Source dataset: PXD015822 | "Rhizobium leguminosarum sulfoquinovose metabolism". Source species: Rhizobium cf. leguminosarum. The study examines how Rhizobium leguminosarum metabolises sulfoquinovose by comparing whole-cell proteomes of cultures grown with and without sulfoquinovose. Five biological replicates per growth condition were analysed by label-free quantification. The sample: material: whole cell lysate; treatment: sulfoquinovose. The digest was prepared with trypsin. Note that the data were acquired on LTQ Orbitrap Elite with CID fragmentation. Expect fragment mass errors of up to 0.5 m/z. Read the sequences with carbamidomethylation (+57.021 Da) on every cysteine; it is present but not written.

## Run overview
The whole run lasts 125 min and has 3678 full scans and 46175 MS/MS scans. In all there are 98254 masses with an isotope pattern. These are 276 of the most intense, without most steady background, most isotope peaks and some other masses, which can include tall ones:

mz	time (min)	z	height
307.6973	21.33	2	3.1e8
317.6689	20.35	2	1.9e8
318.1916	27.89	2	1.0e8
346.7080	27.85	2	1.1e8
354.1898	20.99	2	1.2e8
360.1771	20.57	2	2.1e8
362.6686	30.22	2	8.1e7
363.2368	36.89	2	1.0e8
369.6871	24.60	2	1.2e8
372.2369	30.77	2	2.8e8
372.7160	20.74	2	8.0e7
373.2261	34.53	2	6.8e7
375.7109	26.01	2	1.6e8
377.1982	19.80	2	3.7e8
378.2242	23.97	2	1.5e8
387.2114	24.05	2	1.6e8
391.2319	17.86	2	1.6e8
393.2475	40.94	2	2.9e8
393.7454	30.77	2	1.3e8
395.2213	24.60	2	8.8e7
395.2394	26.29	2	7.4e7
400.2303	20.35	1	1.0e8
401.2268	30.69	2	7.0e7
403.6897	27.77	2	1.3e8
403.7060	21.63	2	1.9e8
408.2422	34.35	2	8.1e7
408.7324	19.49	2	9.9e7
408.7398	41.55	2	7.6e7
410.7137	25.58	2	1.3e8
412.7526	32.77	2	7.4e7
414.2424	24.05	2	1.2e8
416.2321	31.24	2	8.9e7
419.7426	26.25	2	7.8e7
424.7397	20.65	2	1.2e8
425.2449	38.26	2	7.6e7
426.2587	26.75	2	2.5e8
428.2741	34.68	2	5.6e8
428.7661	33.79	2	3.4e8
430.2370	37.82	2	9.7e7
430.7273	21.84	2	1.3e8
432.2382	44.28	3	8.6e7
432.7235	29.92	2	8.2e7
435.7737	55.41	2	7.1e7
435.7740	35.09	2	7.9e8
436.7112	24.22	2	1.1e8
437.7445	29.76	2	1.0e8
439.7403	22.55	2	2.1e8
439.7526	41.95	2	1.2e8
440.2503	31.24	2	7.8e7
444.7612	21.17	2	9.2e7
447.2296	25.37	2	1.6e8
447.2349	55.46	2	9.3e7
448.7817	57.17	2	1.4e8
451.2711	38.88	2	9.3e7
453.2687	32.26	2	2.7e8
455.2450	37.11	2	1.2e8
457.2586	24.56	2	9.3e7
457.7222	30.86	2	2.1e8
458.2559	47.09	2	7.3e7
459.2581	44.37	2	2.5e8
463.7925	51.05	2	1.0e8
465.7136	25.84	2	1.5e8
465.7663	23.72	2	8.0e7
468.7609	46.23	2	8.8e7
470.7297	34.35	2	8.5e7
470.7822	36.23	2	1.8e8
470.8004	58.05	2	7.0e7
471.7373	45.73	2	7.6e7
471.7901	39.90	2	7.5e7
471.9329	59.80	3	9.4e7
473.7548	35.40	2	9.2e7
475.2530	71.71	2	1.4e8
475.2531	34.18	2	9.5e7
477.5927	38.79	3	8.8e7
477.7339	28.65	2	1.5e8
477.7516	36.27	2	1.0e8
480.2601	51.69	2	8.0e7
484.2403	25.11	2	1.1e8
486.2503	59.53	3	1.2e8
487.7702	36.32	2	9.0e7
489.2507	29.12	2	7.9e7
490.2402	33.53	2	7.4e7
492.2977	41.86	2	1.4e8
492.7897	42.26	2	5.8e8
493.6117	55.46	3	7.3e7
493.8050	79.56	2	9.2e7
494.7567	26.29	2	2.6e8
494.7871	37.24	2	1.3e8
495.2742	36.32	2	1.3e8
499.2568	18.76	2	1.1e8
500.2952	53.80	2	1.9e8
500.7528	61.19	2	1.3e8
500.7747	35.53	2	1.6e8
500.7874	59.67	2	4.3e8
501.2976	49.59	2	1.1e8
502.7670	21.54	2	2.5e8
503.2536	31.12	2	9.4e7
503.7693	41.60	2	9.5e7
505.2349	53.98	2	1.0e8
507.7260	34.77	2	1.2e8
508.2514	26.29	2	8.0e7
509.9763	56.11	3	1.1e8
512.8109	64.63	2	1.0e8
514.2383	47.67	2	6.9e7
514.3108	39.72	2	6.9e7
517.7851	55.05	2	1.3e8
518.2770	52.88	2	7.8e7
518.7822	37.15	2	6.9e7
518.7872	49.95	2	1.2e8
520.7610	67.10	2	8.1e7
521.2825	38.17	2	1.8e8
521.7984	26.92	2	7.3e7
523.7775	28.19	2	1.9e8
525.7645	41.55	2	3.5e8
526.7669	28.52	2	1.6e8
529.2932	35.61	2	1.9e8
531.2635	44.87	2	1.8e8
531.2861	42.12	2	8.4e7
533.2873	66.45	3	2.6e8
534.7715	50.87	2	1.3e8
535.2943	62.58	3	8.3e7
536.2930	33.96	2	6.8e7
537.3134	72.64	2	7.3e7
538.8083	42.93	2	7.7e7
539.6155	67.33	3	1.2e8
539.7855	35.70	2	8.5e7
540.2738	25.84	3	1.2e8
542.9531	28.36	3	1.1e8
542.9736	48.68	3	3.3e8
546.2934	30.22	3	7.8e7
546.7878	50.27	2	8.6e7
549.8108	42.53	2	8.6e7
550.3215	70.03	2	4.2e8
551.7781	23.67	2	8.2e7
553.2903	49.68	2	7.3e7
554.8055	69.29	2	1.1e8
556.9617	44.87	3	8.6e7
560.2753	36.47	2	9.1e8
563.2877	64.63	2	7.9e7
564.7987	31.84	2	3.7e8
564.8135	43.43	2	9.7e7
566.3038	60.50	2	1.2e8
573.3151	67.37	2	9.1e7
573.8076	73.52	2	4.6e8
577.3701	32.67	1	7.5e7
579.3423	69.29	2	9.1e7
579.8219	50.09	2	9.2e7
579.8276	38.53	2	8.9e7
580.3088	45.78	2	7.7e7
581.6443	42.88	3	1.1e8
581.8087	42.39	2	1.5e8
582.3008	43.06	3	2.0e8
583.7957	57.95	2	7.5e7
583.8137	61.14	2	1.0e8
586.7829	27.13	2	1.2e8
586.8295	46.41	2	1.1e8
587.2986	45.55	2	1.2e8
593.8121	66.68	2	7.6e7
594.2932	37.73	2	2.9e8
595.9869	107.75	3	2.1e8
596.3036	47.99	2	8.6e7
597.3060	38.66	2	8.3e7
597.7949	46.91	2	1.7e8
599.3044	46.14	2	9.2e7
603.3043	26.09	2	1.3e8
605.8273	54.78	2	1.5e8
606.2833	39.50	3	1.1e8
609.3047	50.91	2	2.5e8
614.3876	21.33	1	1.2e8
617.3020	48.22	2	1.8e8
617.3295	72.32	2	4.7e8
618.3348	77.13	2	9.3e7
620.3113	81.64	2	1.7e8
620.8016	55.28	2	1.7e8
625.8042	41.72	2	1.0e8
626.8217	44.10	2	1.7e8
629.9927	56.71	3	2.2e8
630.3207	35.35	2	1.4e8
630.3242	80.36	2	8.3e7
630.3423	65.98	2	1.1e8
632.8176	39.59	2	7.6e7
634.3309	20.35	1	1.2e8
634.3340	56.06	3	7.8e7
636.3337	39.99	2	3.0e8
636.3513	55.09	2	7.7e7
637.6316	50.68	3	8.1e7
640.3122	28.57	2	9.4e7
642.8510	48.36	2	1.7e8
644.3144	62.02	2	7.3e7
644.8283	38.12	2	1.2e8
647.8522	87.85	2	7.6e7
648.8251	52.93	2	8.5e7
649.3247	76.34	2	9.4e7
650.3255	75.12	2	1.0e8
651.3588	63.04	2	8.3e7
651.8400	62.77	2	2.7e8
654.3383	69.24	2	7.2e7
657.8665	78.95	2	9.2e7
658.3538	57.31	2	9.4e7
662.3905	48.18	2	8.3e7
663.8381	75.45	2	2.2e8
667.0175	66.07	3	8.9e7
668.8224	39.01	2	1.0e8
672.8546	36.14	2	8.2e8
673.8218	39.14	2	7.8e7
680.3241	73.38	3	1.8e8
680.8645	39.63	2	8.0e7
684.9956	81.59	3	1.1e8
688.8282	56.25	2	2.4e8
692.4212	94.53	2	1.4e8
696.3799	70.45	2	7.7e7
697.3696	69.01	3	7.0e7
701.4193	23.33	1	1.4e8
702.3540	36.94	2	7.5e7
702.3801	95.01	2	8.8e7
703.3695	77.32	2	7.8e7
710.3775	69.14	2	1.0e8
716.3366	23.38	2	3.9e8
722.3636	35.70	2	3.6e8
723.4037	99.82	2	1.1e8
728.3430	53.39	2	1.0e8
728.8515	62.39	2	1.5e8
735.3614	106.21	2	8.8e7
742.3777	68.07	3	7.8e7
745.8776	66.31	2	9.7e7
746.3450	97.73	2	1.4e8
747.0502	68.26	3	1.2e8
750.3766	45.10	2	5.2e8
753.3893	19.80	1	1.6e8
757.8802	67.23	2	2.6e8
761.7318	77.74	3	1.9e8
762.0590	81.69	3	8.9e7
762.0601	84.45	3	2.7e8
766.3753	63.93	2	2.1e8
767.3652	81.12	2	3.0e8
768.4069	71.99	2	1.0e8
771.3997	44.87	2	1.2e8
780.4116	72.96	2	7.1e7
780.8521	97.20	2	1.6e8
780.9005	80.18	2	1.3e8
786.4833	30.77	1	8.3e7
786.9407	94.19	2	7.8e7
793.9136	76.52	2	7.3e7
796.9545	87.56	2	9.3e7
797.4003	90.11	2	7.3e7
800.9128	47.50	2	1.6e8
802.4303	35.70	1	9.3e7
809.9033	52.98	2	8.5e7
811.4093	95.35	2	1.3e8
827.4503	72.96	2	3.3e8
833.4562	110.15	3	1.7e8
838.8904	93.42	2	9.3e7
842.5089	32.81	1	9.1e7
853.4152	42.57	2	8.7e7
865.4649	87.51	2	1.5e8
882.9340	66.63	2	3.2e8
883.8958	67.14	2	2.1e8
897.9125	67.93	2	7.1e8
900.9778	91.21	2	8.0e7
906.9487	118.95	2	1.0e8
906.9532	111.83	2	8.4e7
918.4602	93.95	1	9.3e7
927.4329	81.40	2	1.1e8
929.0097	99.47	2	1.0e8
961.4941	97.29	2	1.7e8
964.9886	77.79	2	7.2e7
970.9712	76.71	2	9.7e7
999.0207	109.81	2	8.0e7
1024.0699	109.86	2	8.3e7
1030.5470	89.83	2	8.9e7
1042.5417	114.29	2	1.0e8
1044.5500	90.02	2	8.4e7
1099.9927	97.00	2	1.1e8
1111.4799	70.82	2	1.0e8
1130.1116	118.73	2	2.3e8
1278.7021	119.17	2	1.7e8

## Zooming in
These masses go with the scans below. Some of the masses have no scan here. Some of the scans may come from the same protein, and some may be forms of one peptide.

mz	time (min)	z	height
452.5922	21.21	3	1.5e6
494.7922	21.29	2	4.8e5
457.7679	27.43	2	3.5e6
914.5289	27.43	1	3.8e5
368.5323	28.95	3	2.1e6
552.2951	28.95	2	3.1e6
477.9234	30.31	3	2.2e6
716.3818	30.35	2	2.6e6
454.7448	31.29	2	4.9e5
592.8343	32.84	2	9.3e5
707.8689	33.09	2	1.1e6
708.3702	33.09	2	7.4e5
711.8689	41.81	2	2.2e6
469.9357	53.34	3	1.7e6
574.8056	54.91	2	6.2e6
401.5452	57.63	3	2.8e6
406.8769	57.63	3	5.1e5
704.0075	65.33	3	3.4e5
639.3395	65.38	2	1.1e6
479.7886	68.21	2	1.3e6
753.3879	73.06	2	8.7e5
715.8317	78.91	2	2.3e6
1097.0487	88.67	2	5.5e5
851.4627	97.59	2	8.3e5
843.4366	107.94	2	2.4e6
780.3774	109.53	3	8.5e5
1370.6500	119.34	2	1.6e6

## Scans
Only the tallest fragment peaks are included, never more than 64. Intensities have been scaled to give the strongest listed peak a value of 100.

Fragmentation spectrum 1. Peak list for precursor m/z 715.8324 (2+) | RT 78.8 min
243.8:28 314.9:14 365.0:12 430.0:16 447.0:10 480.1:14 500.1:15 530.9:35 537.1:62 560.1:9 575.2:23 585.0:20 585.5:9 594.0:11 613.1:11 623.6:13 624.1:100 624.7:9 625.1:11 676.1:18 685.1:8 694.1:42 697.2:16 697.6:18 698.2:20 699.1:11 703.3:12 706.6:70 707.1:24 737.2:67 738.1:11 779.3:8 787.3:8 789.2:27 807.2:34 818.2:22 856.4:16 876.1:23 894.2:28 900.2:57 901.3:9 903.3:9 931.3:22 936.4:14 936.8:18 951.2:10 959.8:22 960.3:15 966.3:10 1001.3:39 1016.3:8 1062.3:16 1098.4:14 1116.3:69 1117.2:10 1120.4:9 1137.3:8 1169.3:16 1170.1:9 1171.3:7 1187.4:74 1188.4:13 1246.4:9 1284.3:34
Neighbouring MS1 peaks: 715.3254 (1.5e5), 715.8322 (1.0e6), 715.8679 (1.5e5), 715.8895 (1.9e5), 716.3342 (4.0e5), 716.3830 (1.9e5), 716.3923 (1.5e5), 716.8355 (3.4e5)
Ions assigned:
mz,ion
365.0,y3
480.1,y4
537.1,y5
624.1,y6
737.2,y7
900.2,y8
1001.3,y9
1116.3,y10
1187.4,y11
243.8,b2
314.9,b3
430.0,b4
530.9,b5
694.1,b6
807.2,b7
894.2,b8
951.2,b9
1137.3,b11
1284.3,b12
1169.3,y11-H2O
676.1,b6-H2O
789.2,b7-H2O
779.3,a7
706.6,prec-H2O++
738.1,y7 iso1
901.3,y8 iso1
1117.2,y10 iso1
1170.1,y11-H2O iso1
1188.4,y11 iso1
Candidate sequences:
  GWADTYLSGDAFK (high)
Source protein: C4-dicarboxylate ABC transporter substrate-binding protein (A4U53_05155, A0A179BH74, Rhizobium leguminosarum)

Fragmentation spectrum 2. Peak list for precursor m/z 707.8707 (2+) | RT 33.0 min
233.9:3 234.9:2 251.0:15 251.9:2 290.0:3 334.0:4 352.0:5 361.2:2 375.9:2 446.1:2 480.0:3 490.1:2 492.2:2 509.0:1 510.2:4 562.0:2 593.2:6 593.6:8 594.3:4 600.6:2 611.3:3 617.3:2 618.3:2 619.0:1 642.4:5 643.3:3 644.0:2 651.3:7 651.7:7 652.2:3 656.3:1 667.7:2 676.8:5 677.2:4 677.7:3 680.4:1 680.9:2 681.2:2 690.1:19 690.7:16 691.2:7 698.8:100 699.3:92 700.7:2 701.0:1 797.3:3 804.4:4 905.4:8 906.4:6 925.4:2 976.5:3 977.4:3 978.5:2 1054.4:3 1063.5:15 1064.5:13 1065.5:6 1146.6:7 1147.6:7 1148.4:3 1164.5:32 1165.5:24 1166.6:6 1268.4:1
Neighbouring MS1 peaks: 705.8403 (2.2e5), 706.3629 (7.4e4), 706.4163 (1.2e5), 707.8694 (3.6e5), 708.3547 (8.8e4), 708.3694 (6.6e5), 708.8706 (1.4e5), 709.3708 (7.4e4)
Ions assigned:
mz,ion
361.2,y3
618.3,y5
804.4,y6
905.4,y7
976.5,y8
1063.5,y9
1164.5,y10
651.3,y11++
251.0,b2
352.0,b3
510.2,b5
611.3,b6
797.3,b7
925.4,b8
1054.4,b9
1146.6,y10-H2O
1147.6,y10-NH3
492.2,b5-H2O
593.2,b6-H2O
698.8,prec-H2O++
906.4,y7 iso1
1064.5,y9 iso1
1148.4,y10-NH3 iso1
1165.5,y10 iso1
Candidate sequences:
  LHTSATWQETLK (high)
Source protein: C4-dicarboxylate ABC transporter substrate-binding protein (A4U53_05155, A0A179BH74, Rhizobium leguminosarum)

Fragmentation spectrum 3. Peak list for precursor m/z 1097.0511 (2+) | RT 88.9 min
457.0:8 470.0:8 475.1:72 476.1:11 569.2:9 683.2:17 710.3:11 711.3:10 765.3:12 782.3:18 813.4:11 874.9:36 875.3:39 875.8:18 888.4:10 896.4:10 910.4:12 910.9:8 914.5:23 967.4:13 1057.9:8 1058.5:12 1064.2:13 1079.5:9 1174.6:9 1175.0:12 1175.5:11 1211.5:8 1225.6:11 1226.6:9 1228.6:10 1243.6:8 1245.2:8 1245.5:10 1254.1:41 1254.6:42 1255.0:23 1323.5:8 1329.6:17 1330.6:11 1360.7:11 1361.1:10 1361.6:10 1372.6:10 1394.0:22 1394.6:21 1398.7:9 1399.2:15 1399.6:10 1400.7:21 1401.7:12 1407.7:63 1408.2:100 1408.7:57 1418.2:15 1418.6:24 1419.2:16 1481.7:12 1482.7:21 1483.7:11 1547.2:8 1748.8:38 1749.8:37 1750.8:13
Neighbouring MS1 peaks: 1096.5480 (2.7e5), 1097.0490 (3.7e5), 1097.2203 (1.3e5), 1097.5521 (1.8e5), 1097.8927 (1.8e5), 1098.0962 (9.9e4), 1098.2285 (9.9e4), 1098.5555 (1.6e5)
Ions assigned:
mz,ion
710.3,y6
896.4,y8
967.4,y9
1323.5,y12
1394.6,y13
1481.7,y14
1748.8,y17
875.3,y17++
910.4,y18++
1225.6,b13
1482.7,b16
1226.6,b13 iso1
1483.7,b16 iso1
1749.8,y17 iso1
Candidate sequences:
  MVAAAPGLSAEQVASVTADFEK with an M+1 precursor (fairly high)
Source protein: C4-dicarboxylate ABC transporter substrate-binding protein (A4U53_05155, A0A179BH74, Rhizobium leguminosarum)

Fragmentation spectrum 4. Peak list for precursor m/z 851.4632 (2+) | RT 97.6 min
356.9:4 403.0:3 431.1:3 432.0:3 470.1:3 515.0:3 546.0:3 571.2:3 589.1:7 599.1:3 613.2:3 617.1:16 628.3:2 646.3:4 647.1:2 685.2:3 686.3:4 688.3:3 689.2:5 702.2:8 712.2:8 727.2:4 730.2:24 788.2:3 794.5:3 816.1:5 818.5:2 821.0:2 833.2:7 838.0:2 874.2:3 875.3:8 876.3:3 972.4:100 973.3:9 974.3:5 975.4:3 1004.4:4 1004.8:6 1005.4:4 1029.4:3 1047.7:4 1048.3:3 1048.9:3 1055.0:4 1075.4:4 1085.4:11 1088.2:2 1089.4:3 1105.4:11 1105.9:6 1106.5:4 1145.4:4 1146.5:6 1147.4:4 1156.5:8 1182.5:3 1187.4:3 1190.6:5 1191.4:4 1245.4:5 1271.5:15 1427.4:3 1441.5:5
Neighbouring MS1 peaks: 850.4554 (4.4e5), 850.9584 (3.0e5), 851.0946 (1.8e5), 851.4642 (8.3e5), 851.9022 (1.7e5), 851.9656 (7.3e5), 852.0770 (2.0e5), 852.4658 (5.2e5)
Ions assigned:
mz,ion
689.2,y6
875.3,y8
972.4,y9
1085.4,y10
1156.5,y11
1271.5,y12
1441.5,y14
431.1,b4
546.0,b5
617.1,b6
730.2,b7
599.1,b6-H2O
712.2,b7-H2O
403.0,a4
589.1,a6
702.2,a7
876.3,y8 iso1
973.3,y9 iso1
Candidate sequences:
  FIGIDALPGEGVTWVK (high)
Source protein: Substrate-binding domain-containing protein (HFO42_17710, A0AAJ1A9R9, Rhizobium leguminosarum)

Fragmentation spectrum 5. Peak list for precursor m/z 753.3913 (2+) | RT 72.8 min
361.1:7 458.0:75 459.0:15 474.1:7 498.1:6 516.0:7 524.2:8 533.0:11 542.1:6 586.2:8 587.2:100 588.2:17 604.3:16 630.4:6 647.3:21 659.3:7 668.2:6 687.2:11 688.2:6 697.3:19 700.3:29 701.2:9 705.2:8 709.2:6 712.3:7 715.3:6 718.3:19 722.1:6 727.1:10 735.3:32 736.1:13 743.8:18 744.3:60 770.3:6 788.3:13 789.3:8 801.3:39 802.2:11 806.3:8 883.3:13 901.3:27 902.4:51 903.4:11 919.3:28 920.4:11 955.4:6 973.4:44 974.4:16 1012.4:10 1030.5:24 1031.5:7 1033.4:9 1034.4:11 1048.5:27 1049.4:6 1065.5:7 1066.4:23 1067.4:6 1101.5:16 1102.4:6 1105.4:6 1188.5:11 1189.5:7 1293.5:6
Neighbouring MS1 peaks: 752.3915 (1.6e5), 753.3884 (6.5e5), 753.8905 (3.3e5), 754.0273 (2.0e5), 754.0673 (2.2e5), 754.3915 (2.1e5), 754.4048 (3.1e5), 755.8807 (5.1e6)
Ions assigned:
mz,ion
361.1,y2
458.0,y3
587.2,y4
700.3,y5
801.3,y6
902.4,y7
973.4,y8
1101.5,y9
1188.5,y10
668.2,y11++
697.3,y12++
533.0,b5
604.3,b6
705.2,b7
806.3,b8
919.3,b9
1048.5,b10
955.4,y8-H2O
659.3,y11-H2O++
516.0,b5-NH3
586.2,b6-H2O
687.2,b7-H2O
788.3,b8-H2O
901.3,b9-H2O
1030.5,b10-H2O
744.3,prec-H2O++
459.0,y3 iso1
588.2,y4 iso1
701.2,y5 iso1
802.2,y6 iso1
903.4,y7 iso1
920.4,b9 iso1
974.4,y8 iso1
1049.4,b10 iso1
1102.4,y9 iso1
1189.5,y10 iso1
Candidate sequences:
  IGFSQATTIEPWR (high)
Source protein: Substrate-binding domain-containing protein (HFO42_17710, A0AAJ1A9R9, Rhizobium leguminosarum)

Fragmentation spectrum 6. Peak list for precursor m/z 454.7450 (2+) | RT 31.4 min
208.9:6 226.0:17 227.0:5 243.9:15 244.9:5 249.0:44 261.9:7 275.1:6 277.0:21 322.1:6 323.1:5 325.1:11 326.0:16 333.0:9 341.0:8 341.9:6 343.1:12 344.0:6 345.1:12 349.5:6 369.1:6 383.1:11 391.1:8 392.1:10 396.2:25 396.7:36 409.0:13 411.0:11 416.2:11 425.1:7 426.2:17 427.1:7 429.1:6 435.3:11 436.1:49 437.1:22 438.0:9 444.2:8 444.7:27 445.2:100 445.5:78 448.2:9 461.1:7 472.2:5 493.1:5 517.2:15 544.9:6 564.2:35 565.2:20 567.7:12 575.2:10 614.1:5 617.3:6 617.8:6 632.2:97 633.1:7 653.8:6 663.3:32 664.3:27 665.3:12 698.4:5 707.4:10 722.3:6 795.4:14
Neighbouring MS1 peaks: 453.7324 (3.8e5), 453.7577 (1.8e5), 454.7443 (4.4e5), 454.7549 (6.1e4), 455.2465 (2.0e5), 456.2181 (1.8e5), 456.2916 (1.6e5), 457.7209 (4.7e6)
Ions assigned:
mz,ion
345.1,y3
416.2,y4
517.2,y5
632.2,y6
795.4,y7
277.0,b2
392.1,b3
493.1,b4
564.2,b5
249.0,a2
445.5,prec-H2O++
633.1,y6 iso1
Candidate sequences:
  LYDTAGLR (fairly high)
Source protein: tRNA modification GTPase MnmE (mnmE, A0A154IR77, Rhizobium leguminosarum)

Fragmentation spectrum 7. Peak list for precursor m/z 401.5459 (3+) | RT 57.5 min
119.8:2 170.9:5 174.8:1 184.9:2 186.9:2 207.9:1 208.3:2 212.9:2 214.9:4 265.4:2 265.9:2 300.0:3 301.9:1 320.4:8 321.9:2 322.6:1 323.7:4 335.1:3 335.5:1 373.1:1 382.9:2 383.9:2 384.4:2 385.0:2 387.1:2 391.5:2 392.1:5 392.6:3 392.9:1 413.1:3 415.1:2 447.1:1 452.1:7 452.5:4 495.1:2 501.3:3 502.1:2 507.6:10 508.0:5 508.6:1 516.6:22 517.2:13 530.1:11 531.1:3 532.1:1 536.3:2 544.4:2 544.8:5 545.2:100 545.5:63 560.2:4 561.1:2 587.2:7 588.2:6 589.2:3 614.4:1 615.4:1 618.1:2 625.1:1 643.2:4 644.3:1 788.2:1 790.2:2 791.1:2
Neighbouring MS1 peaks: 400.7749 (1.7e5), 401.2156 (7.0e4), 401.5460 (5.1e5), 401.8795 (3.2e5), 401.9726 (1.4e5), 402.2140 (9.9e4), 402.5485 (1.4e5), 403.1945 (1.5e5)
Ions assigned:
mz,ion
415.1,y3
530.1,y4
643.2,y5
790.2,y6
452.1,y7++
516.6,y8++
545.2,y9++
170.9,b2
300.0,b3
413.1,b4
560.2,b5
507.6,y8-H2O++
531.1,y4 iso1
561.1,b5 iso1
644.3,y5 iso1
Candidate sequences:
  IGEIFIDMHK (low)
  LGEIFIDMHK (low)
The sequence fits with Ile and with Leu.
Source protein: Vitamin B12-dependent ribonucleotide reductase (HLI17_10565, A0A7Y2W520, Rhizobium laguerreae)

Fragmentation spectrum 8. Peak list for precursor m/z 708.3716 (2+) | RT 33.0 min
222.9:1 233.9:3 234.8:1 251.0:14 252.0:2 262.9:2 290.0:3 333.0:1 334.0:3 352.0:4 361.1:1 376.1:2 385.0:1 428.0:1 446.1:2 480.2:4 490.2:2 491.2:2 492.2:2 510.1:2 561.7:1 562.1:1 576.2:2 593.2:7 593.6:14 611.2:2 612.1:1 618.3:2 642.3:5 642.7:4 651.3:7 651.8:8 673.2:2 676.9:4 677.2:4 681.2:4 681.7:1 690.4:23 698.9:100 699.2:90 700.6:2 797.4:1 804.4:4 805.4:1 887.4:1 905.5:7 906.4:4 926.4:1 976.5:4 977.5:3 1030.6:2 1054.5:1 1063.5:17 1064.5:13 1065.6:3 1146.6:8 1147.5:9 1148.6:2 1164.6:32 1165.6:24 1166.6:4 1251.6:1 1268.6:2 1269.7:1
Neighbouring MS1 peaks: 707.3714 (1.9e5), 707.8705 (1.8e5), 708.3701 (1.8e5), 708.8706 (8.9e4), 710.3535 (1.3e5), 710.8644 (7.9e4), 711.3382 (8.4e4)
Ions assigned:
mz,ion
804.4,y6
905.5,y7
976.5,y8
1063.5,y9
1164.6,y10
651.3,y11++
251.0,b2
510.1,b5
611.2,b6
797.4,b7
1054.5,b9
1268.6,b11
1146.6,y10-H2O
1147.5,y10-NH3
642.3,y11-H2O++
593.2,b6-H2O
698.9,prec-H2O++
805.4,y6 iso1
906.4,y7 iso1
977.5,y8 iso1
1064.5,y9 iso1
1148.6,y10-NH3 iso1
1165.6,y10 iso1
1269.7,b11 iso1
Candidate sequences:
  LHTSATWQETLK with an M+1 precursor (high)
Source protein: C4-dicarboxylate ABC transporter substrate-binding protein (A4U53_05155, A0A179BH74, Rhizobium leguminosarum)

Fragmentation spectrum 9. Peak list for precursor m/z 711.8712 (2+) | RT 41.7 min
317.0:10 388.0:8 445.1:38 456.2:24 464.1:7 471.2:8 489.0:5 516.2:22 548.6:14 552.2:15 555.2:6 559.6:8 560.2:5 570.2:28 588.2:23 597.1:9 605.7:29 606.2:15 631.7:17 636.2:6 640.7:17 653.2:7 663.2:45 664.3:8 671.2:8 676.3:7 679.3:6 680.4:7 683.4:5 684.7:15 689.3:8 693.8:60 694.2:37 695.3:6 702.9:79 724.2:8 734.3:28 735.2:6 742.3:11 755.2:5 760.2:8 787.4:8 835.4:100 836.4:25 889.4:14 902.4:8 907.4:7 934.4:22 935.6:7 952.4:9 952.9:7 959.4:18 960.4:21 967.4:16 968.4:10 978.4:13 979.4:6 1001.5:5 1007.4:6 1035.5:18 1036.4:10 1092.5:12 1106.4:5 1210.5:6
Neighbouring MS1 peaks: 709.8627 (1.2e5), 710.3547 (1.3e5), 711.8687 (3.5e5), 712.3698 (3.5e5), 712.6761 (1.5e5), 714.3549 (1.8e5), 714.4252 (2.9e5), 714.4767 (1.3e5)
Ions assigned:
mz,ion
317.0,y3
445.1,y5
516.2,y6
663.2,y7
734.3,y8
835.4,y9
934.4,y10
1035.5,y11
1092.5,y12
597.1,y13++
640.7,y14++
676.3,y15++
489.0,b6
588.2,b7
689.3,b8
760.2,b9
907.4,b10
978.4,b11
1106.4,b13
471.2,b6-H2O
570.2,b7-H2O
671.2,b8-H2O
742.3,b9-H2O
889.4,b10-H2O
960.4,b11-H2O
560.2,a7
1007.4,a12
702.9,prec-H2O++
664.3,y7 iso1
735.2,y8 iso1
836.4,y9 iso1
979.4,b11 iso1
1036.4,y11 iso1
Candidate sequences:
  AASTGTVTAFAGAAAR (high)
Source protein: Vitamin B12-dependent ribonucleotide reductase (HLI17_10565, A0A7Y2W520, Rhizobium laguerreae)

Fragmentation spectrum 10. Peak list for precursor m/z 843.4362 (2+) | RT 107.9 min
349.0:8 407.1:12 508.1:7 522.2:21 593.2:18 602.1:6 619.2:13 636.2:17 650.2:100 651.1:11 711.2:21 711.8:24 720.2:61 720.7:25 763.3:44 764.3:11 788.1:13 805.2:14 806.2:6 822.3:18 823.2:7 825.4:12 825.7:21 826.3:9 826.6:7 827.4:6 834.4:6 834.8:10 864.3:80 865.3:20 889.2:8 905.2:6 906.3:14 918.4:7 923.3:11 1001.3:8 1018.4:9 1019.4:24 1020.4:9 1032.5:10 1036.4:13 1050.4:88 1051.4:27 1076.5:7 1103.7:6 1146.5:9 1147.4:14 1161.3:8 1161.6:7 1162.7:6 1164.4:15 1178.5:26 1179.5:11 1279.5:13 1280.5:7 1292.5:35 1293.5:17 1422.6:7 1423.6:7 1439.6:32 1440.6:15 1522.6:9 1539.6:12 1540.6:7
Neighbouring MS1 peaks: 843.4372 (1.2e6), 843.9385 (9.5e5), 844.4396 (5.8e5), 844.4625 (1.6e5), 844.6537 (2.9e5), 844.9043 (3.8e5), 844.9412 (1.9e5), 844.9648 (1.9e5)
Ions assigned:
mz,ion
407.1,y3
522.2,y4
593.2,y5
650.2,y6
763.3,y7
864.3,y8
1050.4,y9
1178.5,y10
1292.5,y11
1439.6,y12
720.2,y12++
508.1,b4
636.2,b5
822.3,b6
923.3,b7
1036.4,b8
1164.4,b10
1279.5,b11
1539.6,b13
1032.5,y9-H2O
1161.6,y10-NH3
1422.6,y12-NH3
711.2,y12-H2O++
619.2,b5-NH3
805.2,b6-NH3
905.2,b7-H2O
906.3,b7-NH3
1018.4,b8-H2O
1019.4,b8-NH3
1076.5,b9-NH3
1146.5,b10-H2O
1147.4,b10-NH3
1522.6,b13-NH3
834.4,prec-H2O++
651.1,y6 iso1
764.3,y7 iso1
806.2,b6-NH3 iso1
823.2,b6 iso1
865.3,y8 iso1
1020.4,b8-NH3 iso1
1051.4,y9 iso1
1162.7,y10-NH3 iso1
1179.5,y10 iso1
1280.5,b11 iso1
1293.5,y11 iso1
1423.6,y12-NH3 iso1
1440.6,y12 iso1
1540.6,b13 iso1
Candidate sequences:
  FVFNQWTLGADFLK (high)
Source protein: Vitamin B12-dependent ribonucleotide reductase (HLI17_10565, A0A7Y2W520, Rhizobium laguerreae)

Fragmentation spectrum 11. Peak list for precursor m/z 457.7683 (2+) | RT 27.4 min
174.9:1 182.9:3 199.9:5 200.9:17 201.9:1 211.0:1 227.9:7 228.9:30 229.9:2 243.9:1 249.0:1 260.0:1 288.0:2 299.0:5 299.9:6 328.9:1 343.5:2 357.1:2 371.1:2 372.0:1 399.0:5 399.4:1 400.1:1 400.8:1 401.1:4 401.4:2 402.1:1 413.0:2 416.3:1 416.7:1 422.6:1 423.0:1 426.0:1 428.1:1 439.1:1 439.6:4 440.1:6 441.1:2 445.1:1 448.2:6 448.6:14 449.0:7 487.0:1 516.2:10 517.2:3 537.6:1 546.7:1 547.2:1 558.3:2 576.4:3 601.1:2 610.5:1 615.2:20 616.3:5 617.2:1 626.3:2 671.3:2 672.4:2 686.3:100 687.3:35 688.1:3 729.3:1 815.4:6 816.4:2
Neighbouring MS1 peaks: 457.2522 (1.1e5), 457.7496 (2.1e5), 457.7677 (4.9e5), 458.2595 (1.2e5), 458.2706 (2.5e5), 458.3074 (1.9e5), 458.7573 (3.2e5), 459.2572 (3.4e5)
Ions assigned:
mz,ion
516.2,y5
615.2,y6
686.3,y7
815.4,y8
228.9,b2
299.9,b3
399.0,b4
200.9,a2
371.1,a4
448.6,prec-H2O++
517.2,y5 iso1
616.3,y6 iso1
687.3,y7 iso1
816.4,y8 iso1
Candidate sequences:
  VEAVNAALK (fairly high)
Source protein: Vitamin B12-dependent ribonucleotide reductase (HLI17_10565, A0A7Y2W520, Rhizobium laguerreae)

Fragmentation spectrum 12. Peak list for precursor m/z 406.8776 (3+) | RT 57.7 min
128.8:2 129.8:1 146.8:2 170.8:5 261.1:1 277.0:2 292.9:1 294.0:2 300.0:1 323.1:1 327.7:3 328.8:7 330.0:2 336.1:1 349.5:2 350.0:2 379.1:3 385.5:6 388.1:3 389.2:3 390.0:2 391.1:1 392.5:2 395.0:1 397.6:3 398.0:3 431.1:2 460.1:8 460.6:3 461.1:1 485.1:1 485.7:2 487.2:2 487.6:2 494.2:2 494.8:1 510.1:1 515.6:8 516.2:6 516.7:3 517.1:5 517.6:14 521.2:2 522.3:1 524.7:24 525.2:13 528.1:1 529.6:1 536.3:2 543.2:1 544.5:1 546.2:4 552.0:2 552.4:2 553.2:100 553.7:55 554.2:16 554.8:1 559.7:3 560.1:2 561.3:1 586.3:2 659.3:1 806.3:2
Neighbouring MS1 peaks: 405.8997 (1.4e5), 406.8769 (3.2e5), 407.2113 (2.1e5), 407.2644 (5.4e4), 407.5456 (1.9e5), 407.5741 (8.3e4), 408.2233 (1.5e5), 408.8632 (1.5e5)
Ions assigned:
mz,ion
546.2,y4
460.1,y7++
524.7,y8++
553.2,y9++
Candidate sequences:
  IGEIFIDM[Oxidation]HK (low)
  LGEIFIDM[Oxidation]HK (low)
The sequence fits with Ile and with Leu.
Source protein: Vitamin B12-dependent ribonucleotide reductase (HLI17_10565, A0A7Y2W520, Rhizobium laguerreae)

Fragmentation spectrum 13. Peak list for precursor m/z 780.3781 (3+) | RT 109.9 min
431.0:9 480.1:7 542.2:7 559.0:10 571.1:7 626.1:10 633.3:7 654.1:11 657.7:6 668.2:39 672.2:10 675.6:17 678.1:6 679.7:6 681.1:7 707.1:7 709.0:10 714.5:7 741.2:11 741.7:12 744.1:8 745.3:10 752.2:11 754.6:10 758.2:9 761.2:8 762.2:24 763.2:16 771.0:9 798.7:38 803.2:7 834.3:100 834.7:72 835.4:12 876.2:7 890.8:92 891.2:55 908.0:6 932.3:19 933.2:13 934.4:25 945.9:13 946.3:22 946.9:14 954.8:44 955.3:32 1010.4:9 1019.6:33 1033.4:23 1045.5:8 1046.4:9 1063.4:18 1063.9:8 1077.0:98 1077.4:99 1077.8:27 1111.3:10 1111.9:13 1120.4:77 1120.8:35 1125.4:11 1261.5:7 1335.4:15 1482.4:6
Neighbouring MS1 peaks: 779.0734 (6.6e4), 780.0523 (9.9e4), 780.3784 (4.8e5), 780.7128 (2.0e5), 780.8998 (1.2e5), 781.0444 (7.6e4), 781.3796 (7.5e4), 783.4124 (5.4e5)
Ions assigned:
mz,ion
803.2,y7
559.0,y10++
741.2,y13++
798.7,y14++
834.3,y15++
890.8,y16++
954.8,y17++
1019.6,y18++
1077.4,y19++
1120.4,y20++
431.0,b4
672.2,b6
542.2,b5-NH3
Candidate sequences:
  VSDEQLADMSFSLLDHIGFSK (high)
Source protein: Vitamin B12-dependent ribonucleotide reductase (HLI17_10565, A0A7Y2W520, Rhizobium laguerreae)

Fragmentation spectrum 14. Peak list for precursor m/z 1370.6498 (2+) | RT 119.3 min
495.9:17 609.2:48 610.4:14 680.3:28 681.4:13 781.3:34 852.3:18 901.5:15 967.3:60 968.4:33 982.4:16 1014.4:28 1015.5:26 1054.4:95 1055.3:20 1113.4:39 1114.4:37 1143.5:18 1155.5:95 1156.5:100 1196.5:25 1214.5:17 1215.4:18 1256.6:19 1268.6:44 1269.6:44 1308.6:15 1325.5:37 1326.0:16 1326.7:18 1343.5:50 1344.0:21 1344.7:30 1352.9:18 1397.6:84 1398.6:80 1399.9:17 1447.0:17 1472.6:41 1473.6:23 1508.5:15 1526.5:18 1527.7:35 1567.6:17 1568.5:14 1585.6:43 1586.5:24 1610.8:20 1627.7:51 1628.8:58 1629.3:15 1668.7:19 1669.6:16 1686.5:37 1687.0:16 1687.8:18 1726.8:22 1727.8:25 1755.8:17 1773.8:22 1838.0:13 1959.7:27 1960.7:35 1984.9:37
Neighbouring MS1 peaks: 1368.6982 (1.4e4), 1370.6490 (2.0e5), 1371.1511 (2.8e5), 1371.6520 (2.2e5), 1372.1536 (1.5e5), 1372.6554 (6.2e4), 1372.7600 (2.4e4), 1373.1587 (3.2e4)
Ions assigned:
mz,ion
609.2,y5
680.3,y6
781.3,y7
852.3,y8
967.3,y9
1054.4,y10
1155.5,y11
1268.6,y12
1397.6,y13
1526.5,y14
1627.7,y15
1726.8,y16
1984.9,y18
1014.4,b9
1113.4,b10
1214.5,b11
1343.5,b12
1472.6,b13
1585.6,b14
1773.8,b16
1959.7,b18
1610.8,y15-NH3
1196.5,b11-H2O
1325.5,b12-H2O
1567.6,b14-H2O
1668.7,b15-H2O
1755.8,b16-H2O
610.4,y5 iso1
681.4,y6 iso1
968.4,y9 iso1
1055.3,y10 iso1
1398.6,y13 iso1
1473.6,b13 iso1
1568.5,b14-H2O iso1
1586.5,b14 iso1
1628.8,y15 iso1
1669.6,b15-H2O iso1
1727.8,y16 iso1
1960.7,b18 iso1
Candidate sequences:
  ELAEEIAEEVTEELTSDATALFSDK (low)
  ELAEEIAEEVTEEITSDATALFSDK (low)
The sequence fits with Ile and with Leu.
Source protein: Vitamin B12-dependent ribonucleotide reductase (HLI17_10565, A0A7Y2W520, Rhizobium laguerreae)

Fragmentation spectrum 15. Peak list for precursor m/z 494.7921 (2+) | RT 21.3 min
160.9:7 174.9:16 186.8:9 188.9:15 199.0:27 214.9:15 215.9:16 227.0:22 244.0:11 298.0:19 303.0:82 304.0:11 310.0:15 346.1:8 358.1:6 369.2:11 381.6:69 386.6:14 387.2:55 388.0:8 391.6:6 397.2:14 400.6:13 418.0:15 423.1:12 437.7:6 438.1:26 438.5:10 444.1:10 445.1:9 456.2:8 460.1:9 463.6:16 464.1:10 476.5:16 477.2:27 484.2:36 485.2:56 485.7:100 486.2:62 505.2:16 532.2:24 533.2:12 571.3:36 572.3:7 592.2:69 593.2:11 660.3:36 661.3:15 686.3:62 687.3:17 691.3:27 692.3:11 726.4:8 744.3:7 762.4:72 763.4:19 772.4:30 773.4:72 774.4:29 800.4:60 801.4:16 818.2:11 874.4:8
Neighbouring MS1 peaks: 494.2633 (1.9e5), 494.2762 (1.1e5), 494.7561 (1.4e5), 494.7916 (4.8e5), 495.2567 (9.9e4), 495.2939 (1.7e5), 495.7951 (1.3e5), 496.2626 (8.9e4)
Ions assigned:
mz,ion
174.9,y1
303.0,y2
418.0,y3
505.2,y4
592.2,y5
691.3,y6
346.1,y6++
762.4,y7
381.6,y7++
227.0,b2
298.0,b3
397.2,b4
484.2,b5
571.3,b6
686.3,b7
744.3,y7-H2O
199.0,a2
369.2,a4
485.7,prec-H2O++
572.3,b6 iso1
593.2,y5 iso1
687.3,b7 iso1
692.3,y6 iso1
763.4,y7 iso1
Candidate sequences:
  LLAVSSDKR (high)
Source protein: C4-dicarboxylate ABC transporter substrate-binding protein (A4U53_05155, A0A179BH74, Rhizobium leguminosarum)

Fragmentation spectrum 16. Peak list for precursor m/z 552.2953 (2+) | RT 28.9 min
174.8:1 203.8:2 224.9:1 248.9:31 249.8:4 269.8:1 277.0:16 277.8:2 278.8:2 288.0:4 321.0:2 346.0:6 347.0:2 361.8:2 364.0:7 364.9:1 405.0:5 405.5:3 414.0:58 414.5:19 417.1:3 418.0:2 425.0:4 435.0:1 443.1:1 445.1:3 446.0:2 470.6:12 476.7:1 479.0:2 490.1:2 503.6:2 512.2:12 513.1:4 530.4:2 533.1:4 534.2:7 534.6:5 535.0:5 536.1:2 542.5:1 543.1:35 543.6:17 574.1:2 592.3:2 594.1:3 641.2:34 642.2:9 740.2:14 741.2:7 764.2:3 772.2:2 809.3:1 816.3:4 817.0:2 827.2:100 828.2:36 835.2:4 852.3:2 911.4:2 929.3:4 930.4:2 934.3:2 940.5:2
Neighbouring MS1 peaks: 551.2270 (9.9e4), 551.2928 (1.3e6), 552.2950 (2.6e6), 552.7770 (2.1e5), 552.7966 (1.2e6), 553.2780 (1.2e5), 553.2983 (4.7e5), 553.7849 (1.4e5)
Ions assigned:
mz,ion
288.0,y2
425.0,y3
512.2,y4
641.2,y5
321.0,y5++
740.2,y6
827.2,y7
414.0,y7++
470.6,y8++
277.0,b2
364.0,b3
816.3,b7
929.3,b8
346.0,b3-H2O
445.1,b4-H2O
248.9,a2
543.1,prec-H2O++
364.9,b3 iso1
513.1,y4 iso1
642.2,y5 iso1
741.2,y6 iso1
828.2,y7 iso1
930.4,b8 iso1
Candidate sequences:
  YLSVESHIR (high)
Source protein: Vitamin B12-dependent ribonucleotide reductase (HLI17_10565, A0A7Y2W520, Rhizobium laguerreae)

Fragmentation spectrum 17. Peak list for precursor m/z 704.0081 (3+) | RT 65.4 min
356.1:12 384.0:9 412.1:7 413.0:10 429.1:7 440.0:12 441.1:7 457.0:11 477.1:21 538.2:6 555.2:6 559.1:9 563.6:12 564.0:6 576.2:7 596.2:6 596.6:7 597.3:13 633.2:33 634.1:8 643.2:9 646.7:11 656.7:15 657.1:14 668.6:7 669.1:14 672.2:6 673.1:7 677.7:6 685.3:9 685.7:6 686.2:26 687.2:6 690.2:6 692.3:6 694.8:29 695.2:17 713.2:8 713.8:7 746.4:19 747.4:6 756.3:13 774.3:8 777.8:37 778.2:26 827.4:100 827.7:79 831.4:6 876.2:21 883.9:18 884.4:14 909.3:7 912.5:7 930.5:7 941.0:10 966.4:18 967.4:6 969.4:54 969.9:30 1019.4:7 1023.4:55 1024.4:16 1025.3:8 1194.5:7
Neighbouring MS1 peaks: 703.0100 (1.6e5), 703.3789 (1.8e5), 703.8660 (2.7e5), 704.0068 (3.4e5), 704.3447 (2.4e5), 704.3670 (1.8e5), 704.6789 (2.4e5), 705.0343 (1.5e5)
Ions assigned:
mz,ion
413.0,y7++
563.6,y11++
656.7,y12++
713.2,y13++
777.8,y14++
827.4,y15++
883.9,y16++
941.0,y17++
969.4,y18++
457.0,b5
685.3,b7
694.8,b14++
966.4,b9-H2O
Candidate sequences:
  ATGNIVEIWGGMGTQPAHDR (high)
Source protein: Substrate-binding domain-containing protein (HFO42_17710, A0AAJ1A9R9, Rhizobium leguminosarum)

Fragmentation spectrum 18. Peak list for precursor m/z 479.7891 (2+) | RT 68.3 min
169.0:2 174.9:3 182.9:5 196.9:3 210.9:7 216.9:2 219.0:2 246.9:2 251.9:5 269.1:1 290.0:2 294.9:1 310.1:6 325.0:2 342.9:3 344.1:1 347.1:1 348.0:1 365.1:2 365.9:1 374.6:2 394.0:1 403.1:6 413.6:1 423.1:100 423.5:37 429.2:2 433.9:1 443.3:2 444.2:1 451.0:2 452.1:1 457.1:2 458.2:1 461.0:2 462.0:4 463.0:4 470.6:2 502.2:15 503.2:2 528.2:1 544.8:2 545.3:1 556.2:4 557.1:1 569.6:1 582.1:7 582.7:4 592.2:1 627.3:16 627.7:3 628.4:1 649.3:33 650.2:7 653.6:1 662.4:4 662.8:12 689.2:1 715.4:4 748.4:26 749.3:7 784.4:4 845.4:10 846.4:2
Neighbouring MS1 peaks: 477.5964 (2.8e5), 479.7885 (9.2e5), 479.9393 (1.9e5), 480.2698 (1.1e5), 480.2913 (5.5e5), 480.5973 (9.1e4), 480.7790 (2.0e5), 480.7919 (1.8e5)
Ions assigned:
mz,ion
174.9,y1
403.1,y3
502.2,y4
649.3,y5
748.4,y6
374.6,y6++
845.4,y7
423.1,y7++
210.9,b2
310.1,b3
457.1,b4
556.2,b5
784.4,b7
503.2,y4 iso1
557.1,b5 iso1
650.2,y5 iso1
749.3,y6 iso1
846.4,y7 iso1
Candidate sequences:
  IPVFVLDR (high)
Source protein: Substrate-binding domain-containing protein (HFO42_17710, A0AAJ1A9R9, Rhizobium leguminosarum)

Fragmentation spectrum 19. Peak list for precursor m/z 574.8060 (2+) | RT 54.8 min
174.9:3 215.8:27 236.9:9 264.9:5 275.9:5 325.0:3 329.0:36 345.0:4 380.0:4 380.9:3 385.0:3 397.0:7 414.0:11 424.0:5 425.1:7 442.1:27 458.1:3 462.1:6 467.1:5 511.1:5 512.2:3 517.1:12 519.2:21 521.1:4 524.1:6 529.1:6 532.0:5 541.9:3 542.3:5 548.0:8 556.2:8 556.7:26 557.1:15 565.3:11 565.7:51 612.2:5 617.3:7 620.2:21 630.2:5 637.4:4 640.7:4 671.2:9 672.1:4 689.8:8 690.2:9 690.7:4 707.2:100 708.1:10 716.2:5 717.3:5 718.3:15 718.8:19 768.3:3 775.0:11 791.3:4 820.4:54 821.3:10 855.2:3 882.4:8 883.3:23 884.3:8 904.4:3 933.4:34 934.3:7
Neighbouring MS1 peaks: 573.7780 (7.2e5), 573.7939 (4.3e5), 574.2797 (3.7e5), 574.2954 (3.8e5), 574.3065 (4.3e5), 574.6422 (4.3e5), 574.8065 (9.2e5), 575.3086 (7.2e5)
Ions assigned:
mz,ion
174.9,y1
275.9,y2
462.1,y3
519.2,y4
620.2,y5
707.2,y6
820.4,y7
933.4,y8
215.8,b2
329.0,b3
442.1,b4
529.1,b5
630.2,b6
690.2,y6-NH3
425.1,b4-NH3
511.1,b5-H2O
612.2,b6-H2O
565.7,prec-H2O++
708.1,y6 iso1
821.3,y7 iso1
934.3,y8 iso1
Candidate sequences:
  TNLLSTGWTR (high)
Source protein: Vitamin B12-dependent ribonucleotide reductase (HLI17_10565, A0A7Y2W520, Rhizobium laguerreae)

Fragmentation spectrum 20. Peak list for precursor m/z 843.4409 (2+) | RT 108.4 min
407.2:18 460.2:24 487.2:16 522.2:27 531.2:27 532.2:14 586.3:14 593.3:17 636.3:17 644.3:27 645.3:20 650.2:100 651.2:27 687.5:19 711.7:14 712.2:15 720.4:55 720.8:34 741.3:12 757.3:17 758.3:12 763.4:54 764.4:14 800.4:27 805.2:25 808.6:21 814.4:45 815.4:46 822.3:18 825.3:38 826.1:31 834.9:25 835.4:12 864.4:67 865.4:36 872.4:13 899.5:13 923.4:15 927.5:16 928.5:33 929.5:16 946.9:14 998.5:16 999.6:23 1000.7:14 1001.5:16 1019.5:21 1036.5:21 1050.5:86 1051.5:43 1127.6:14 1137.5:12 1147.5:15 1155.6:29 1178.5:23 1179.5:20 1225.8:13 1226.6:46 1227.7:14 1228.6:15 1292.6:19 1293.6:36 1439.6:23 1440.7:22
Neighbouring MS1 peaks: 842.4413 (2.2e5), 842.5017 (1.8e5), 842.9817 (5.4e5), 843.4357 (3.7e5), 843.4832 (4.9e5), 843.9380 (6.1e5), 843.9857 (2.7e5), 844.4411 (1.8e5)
Same precursor as scan 10. Recurring here: that scan's y6, y7, y8, y9, y10, y11, y12 and y12++.
Ions assigned:
mz,ion
407.2,y3
522.2,y4
593.3,y5
650.2,y6
763.4,y7
864.4,y8
1050.5,y9
1178.5,y10
1292.6,y11
1439.6,y12
720.4,y12++
636.3,b5
822.3,b6
923.4,b7
1036.5,b8
805.2,b6-NH3
1019.5,b8-NH3
1147.5,b10-NH3
651.2,y6 iso1
764.4,y7 iso1
865.4,y8 iso1
1051.5,y9 iso1
1179.5,y10 iso1
1440.7,y12 iso1
Candidate sequences:
  FVFNQWTLGADFLK (high)
Source protein: Vitamin B12-dependent ribonucleotide reductase (HLI17_10565, A0A7Y2W520, Rhizobium laguerreae)

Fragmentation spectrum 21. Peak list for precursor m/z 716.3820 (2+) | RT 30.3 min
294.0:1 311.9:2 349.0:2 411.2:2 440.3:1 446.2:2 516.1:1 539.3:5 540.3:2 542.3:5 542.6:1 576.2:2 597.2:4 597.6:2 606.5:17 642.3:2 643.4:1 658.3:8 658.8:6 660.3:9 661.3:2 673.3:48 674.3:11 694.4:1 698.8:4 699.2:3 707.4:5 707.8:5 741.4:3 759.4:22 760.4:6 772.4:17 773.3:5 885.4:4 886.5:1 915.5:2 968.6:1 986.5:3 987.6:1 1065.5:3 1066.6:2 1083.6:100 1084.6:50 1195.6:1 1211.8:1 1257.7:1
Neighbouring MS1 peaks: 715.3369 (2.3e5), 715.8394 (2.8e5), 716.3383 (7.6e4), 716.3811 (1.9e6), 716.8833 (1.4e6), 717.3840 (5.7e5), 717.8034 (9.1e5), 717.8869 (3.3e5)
Ions assigned:
mz,ion
673.3,y7
772.4,y8
885.4,y9
1083.6,y11
542.3,y11++
606.5,y12++
349.0,b3
446.2,b4
660.3,b6
759.4,b7
1065.5,y11-H2O
642.3,b6-H2O
741.4,b7-H2O
707.4,prec-H2O++
661.3,b6 iso1
674.3,y7 iso1
760.4,b7 iso1
773.3,y8 iso1
886.5,y9 iso1
1084.6,y11 iso1
Candidate sequences:
  GYKPTLVPGTGGER (high)
Source protein: Vitamin B12-dependent ribonucleotide reductase (HLI17_10565, A0A7Y2W520, Rhizobium laguerreae)

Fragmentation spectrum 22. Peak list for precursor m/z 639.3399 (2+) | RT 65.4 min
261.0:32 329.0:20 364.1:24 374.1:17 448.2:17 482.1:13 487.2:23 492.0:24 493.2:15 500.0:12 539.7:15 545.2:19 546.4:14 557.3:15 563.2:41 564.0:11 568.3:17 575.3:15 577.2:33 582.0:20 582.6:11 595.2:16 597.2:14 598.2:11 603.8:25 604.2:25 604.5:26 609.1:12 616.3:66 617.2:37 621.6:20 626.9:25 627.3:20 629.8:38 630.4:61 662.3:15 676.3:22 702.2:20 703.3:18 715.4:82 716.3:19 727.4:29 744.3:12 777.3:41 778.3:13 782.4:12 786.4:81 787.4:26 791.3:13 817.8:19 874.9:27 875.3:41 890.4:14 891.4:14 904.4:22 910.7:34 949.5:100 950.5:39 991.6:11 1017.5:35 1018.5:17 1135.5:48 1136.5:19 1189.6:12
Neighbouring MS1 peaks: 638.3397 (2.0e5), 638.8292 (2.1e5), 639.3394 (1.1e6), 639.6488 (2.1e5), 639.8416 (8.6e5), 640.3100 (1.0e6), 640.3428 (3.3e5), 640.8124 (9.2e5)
Ions assigned:
mz,ion
261.0,y3
374.1,y4
487.2,y5
616.3,y6
715.4,y7
786.4,y8
949.5,y9
1135.5,y11
568.3,y11++
603.8,y12++
329.0,b4
492.0,b5
563.2,b6
662.3,b7
791.3,b8
904.4,b9
1017.5,b10
545.2,b6-H2O
630.4,prec-H2O++
564.0,b6 iso1
716.3,y7 iso1
787.4,y8 iso1
950.5,y9 iso1
1018.5,b10 iso1
1136.5,y11 iso1
Candidate sequences:
  AAGEYAVELLGGK (high)
Source protein: Substrate-binding domain-containing protein (HFO42_17710, A0AAJ1A9R9, Rhizobium leguminosarum)

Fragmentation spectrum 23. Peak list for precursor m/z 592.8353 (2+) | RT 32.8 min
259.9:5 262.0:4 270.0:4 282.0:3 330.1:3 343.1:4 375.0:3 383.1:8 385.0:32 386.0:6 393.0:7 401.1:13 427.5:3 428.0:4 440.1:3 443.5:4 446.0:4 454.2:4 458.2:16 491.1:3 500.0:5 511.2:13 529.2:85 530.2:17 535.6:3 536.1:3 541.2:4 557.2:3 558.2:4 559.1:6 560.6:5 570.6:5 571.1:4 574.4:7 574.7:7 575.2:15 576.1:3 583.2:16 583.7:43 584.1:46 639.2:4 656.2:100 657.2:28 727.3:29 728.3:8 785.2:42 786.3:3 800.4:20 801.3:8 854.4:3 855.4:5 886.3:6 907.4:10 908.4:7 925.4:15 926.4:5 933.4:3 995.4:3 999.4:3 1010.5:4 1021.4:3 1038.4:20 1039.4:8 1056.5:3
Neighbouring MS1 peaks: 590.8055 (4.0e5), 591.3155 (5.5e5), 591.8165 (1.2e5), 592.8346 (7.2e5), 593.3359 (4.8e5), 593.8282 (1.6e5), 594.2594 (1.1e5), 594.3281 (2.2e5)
Ions assigned:
mz,ion
259.9,y2
458.2,y4
529.2,y5
800.4,y8
401.1,y8++
385.0,b3
541.2,b5
656.2,b6
727.3,b7
925.4,b9
1038.4,b10
343.1,y3-H2O
440.1,y4-H2O
511.2,y5-H2O
639.2,b6-NH3
907.4,b9-H2O
1021.4,b10-NH3
584.1,prec-H2O++
386.0,b3 iso1
530.2,y5 iso1
657.2,b6 iso1
728.3,b7 iso1
801.3,y8 iso1
926.4,b9 iso1
1039.4,b10 iso1
Candidate sequences:
  RIDGVDAPTLK (high)
Source protein: C4-dicarboxylate ABC transporter substrate-binding protein (A4U53_05155, A0A179BH74, Rhizobium leguminosarum)

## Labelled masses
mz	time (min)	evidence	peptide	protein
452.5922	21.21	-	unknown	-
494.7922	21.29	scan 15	LLAVSSDKR	C4-dicarboxylate ABC transporter substrate-binding protein (A0A179BH74)
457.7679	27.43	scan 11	VEAVNAALK	Vitamin B12-dependent ribonucleotide reductase (A0A7Y2W520)
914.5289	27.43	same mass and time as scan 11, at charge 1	VEAVNAALK	Vitamin B12-dependent ribonucleotide reductase (A0A7Y2W520)
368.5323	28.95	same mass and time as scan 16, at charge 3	YLSVESHIR	Vitamin B12-dependent ribonucleotide reductase (A0A7Y2W520)
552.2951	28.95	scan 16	YLSVESHIR	Vitamin B12-dependent ribonucleotide reductase (A0A7Y2W520)
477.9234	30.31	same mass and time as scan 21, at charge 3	GYKPTLVPGTGGER	Vitamin B12-dependent ribonucleotide reductase (A0A7Y2W520)
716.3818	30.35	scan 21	GYKPTLVPGTGGER	Vitamin B12-dependent ribonucleotide reductase (A0A7Y2W520)
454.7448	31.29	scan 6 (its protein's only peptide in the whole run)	LYDTAGLR	mnmE (rests on one peptide)
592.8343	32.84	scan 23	RIDGVDAPTLK	C4-dicarboxylate ABC transporter substrate-binding protein (A0A179BH74)
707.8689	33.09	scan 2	LHTSATWQETLK	C4-dicarboxylate ABC transporter substrate-binding protein (A0A179BH74)
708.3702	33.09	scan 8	LHTSATWQETLK with an M+1 precursor	C4-dicarboxylate ABC transporter substrate-binding protein (A0A179BH74)
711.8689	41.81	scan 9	AASTGTVTAFAGAAAR	Vitamin B12-dependent ribonucleotide reductase (A0A7Y2W520)
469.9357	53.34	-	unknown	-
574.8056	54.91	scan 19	TNLLSTGWTR	Vitamin B12-dependent ribonucleotide reductase (A0A7Y2W520)
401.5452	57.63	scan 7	IGEIFIDMHK (I or L uncertain)	Vitamin B12-dependent ribonucleotide reductase (A0A7Y2W520)
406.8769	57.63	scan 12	IGEIFIDM[Oxidation]HK (I or L uncertain)	Vitamin B12-dependent ribonucleotide reductase (A0A7Y2W520)
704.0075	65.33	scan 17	ATGNIVEIWGGMGTQPAHDR	Substrate-binding domain-containing protein (A0AAJ1A9R9)
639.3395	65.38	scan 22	AAGEYAVELLGGK	Substrate-binding domain-containing protein (A0AAJ1A9R9)
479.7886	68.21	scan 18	IPVFVLDR	Substrate-binding domain-containing protein (A0AAJ1A9R9)
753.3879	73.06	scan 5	IGFSQATTIEPWR	Substrate-binding domain-containing protein (A0AAJ1A9R9)
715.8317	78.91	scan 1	GWADTYLSGDAFK	C4-dicarboxylate ABC transporter substrate-binding protein (A0A179BH74)
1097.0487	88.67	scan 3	MVAAAPGLSAEQVASVTADFEK with an M+1 precursor	C4-dicarboxylate ABC transporter substrate-binding protein (A0A179BH74)
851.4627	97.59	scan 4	FIGIDALPGEGVTWVK	Substrate-binding domain-containing protein (A0AAJ1A9R9)
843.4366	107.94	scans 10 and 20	FVFNQWTLGADFLK	Vitamin B12-dependent ribonucleotide reductase (A0A7Y2W520)
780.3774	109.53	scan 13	VSDEQLADMSFSLLDHIGFSK	Vitamin B12-dependent ribonucleotide reductase (A0A7Y2W520)
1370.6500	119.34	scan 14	ELAEEIAEEVTEELTSDATALFSDK (I or L uncertain)	Vitamin B12-dependent ribonucleotide reductase (A0A7Y2W520)

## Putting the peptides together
- Scans 1, 2, 3, 8, 15 and 23: 5 peptides of C4-dicarboxylate ABC transporter substrate-binding protein (A4U53_05155, A0A179BH74, Rhizobium leguminosarum). These scans cover residues 214-232, 245-278 and 281-293 of its 314 residues.
- Scans 4, 5, 17, 18 and 22: 5 peptides of Substrate-binding domain-containing protein (HFO42_17710, A0AAJ1A9R9, Rhizobium leguminosarum). These scans cover residues 37-49, 117-124, 145-157, 160-179 and 252-267 of its 322 residues.
- Scans 7, 9, 10, 11, 12, 13, 14, 16, 19, 20 and 21: 9 peptides of Vitamin B12-dependent ribonucleotide reductase (HLI17_10565, A0A7Y2W520, Rhizobium laguerreae). These scans cover residues 764-772, 779-792, 797-817, 860-868, 1002-1011, 1107-1130, 1147-1162 and 1188-1212 of its 1272 residues.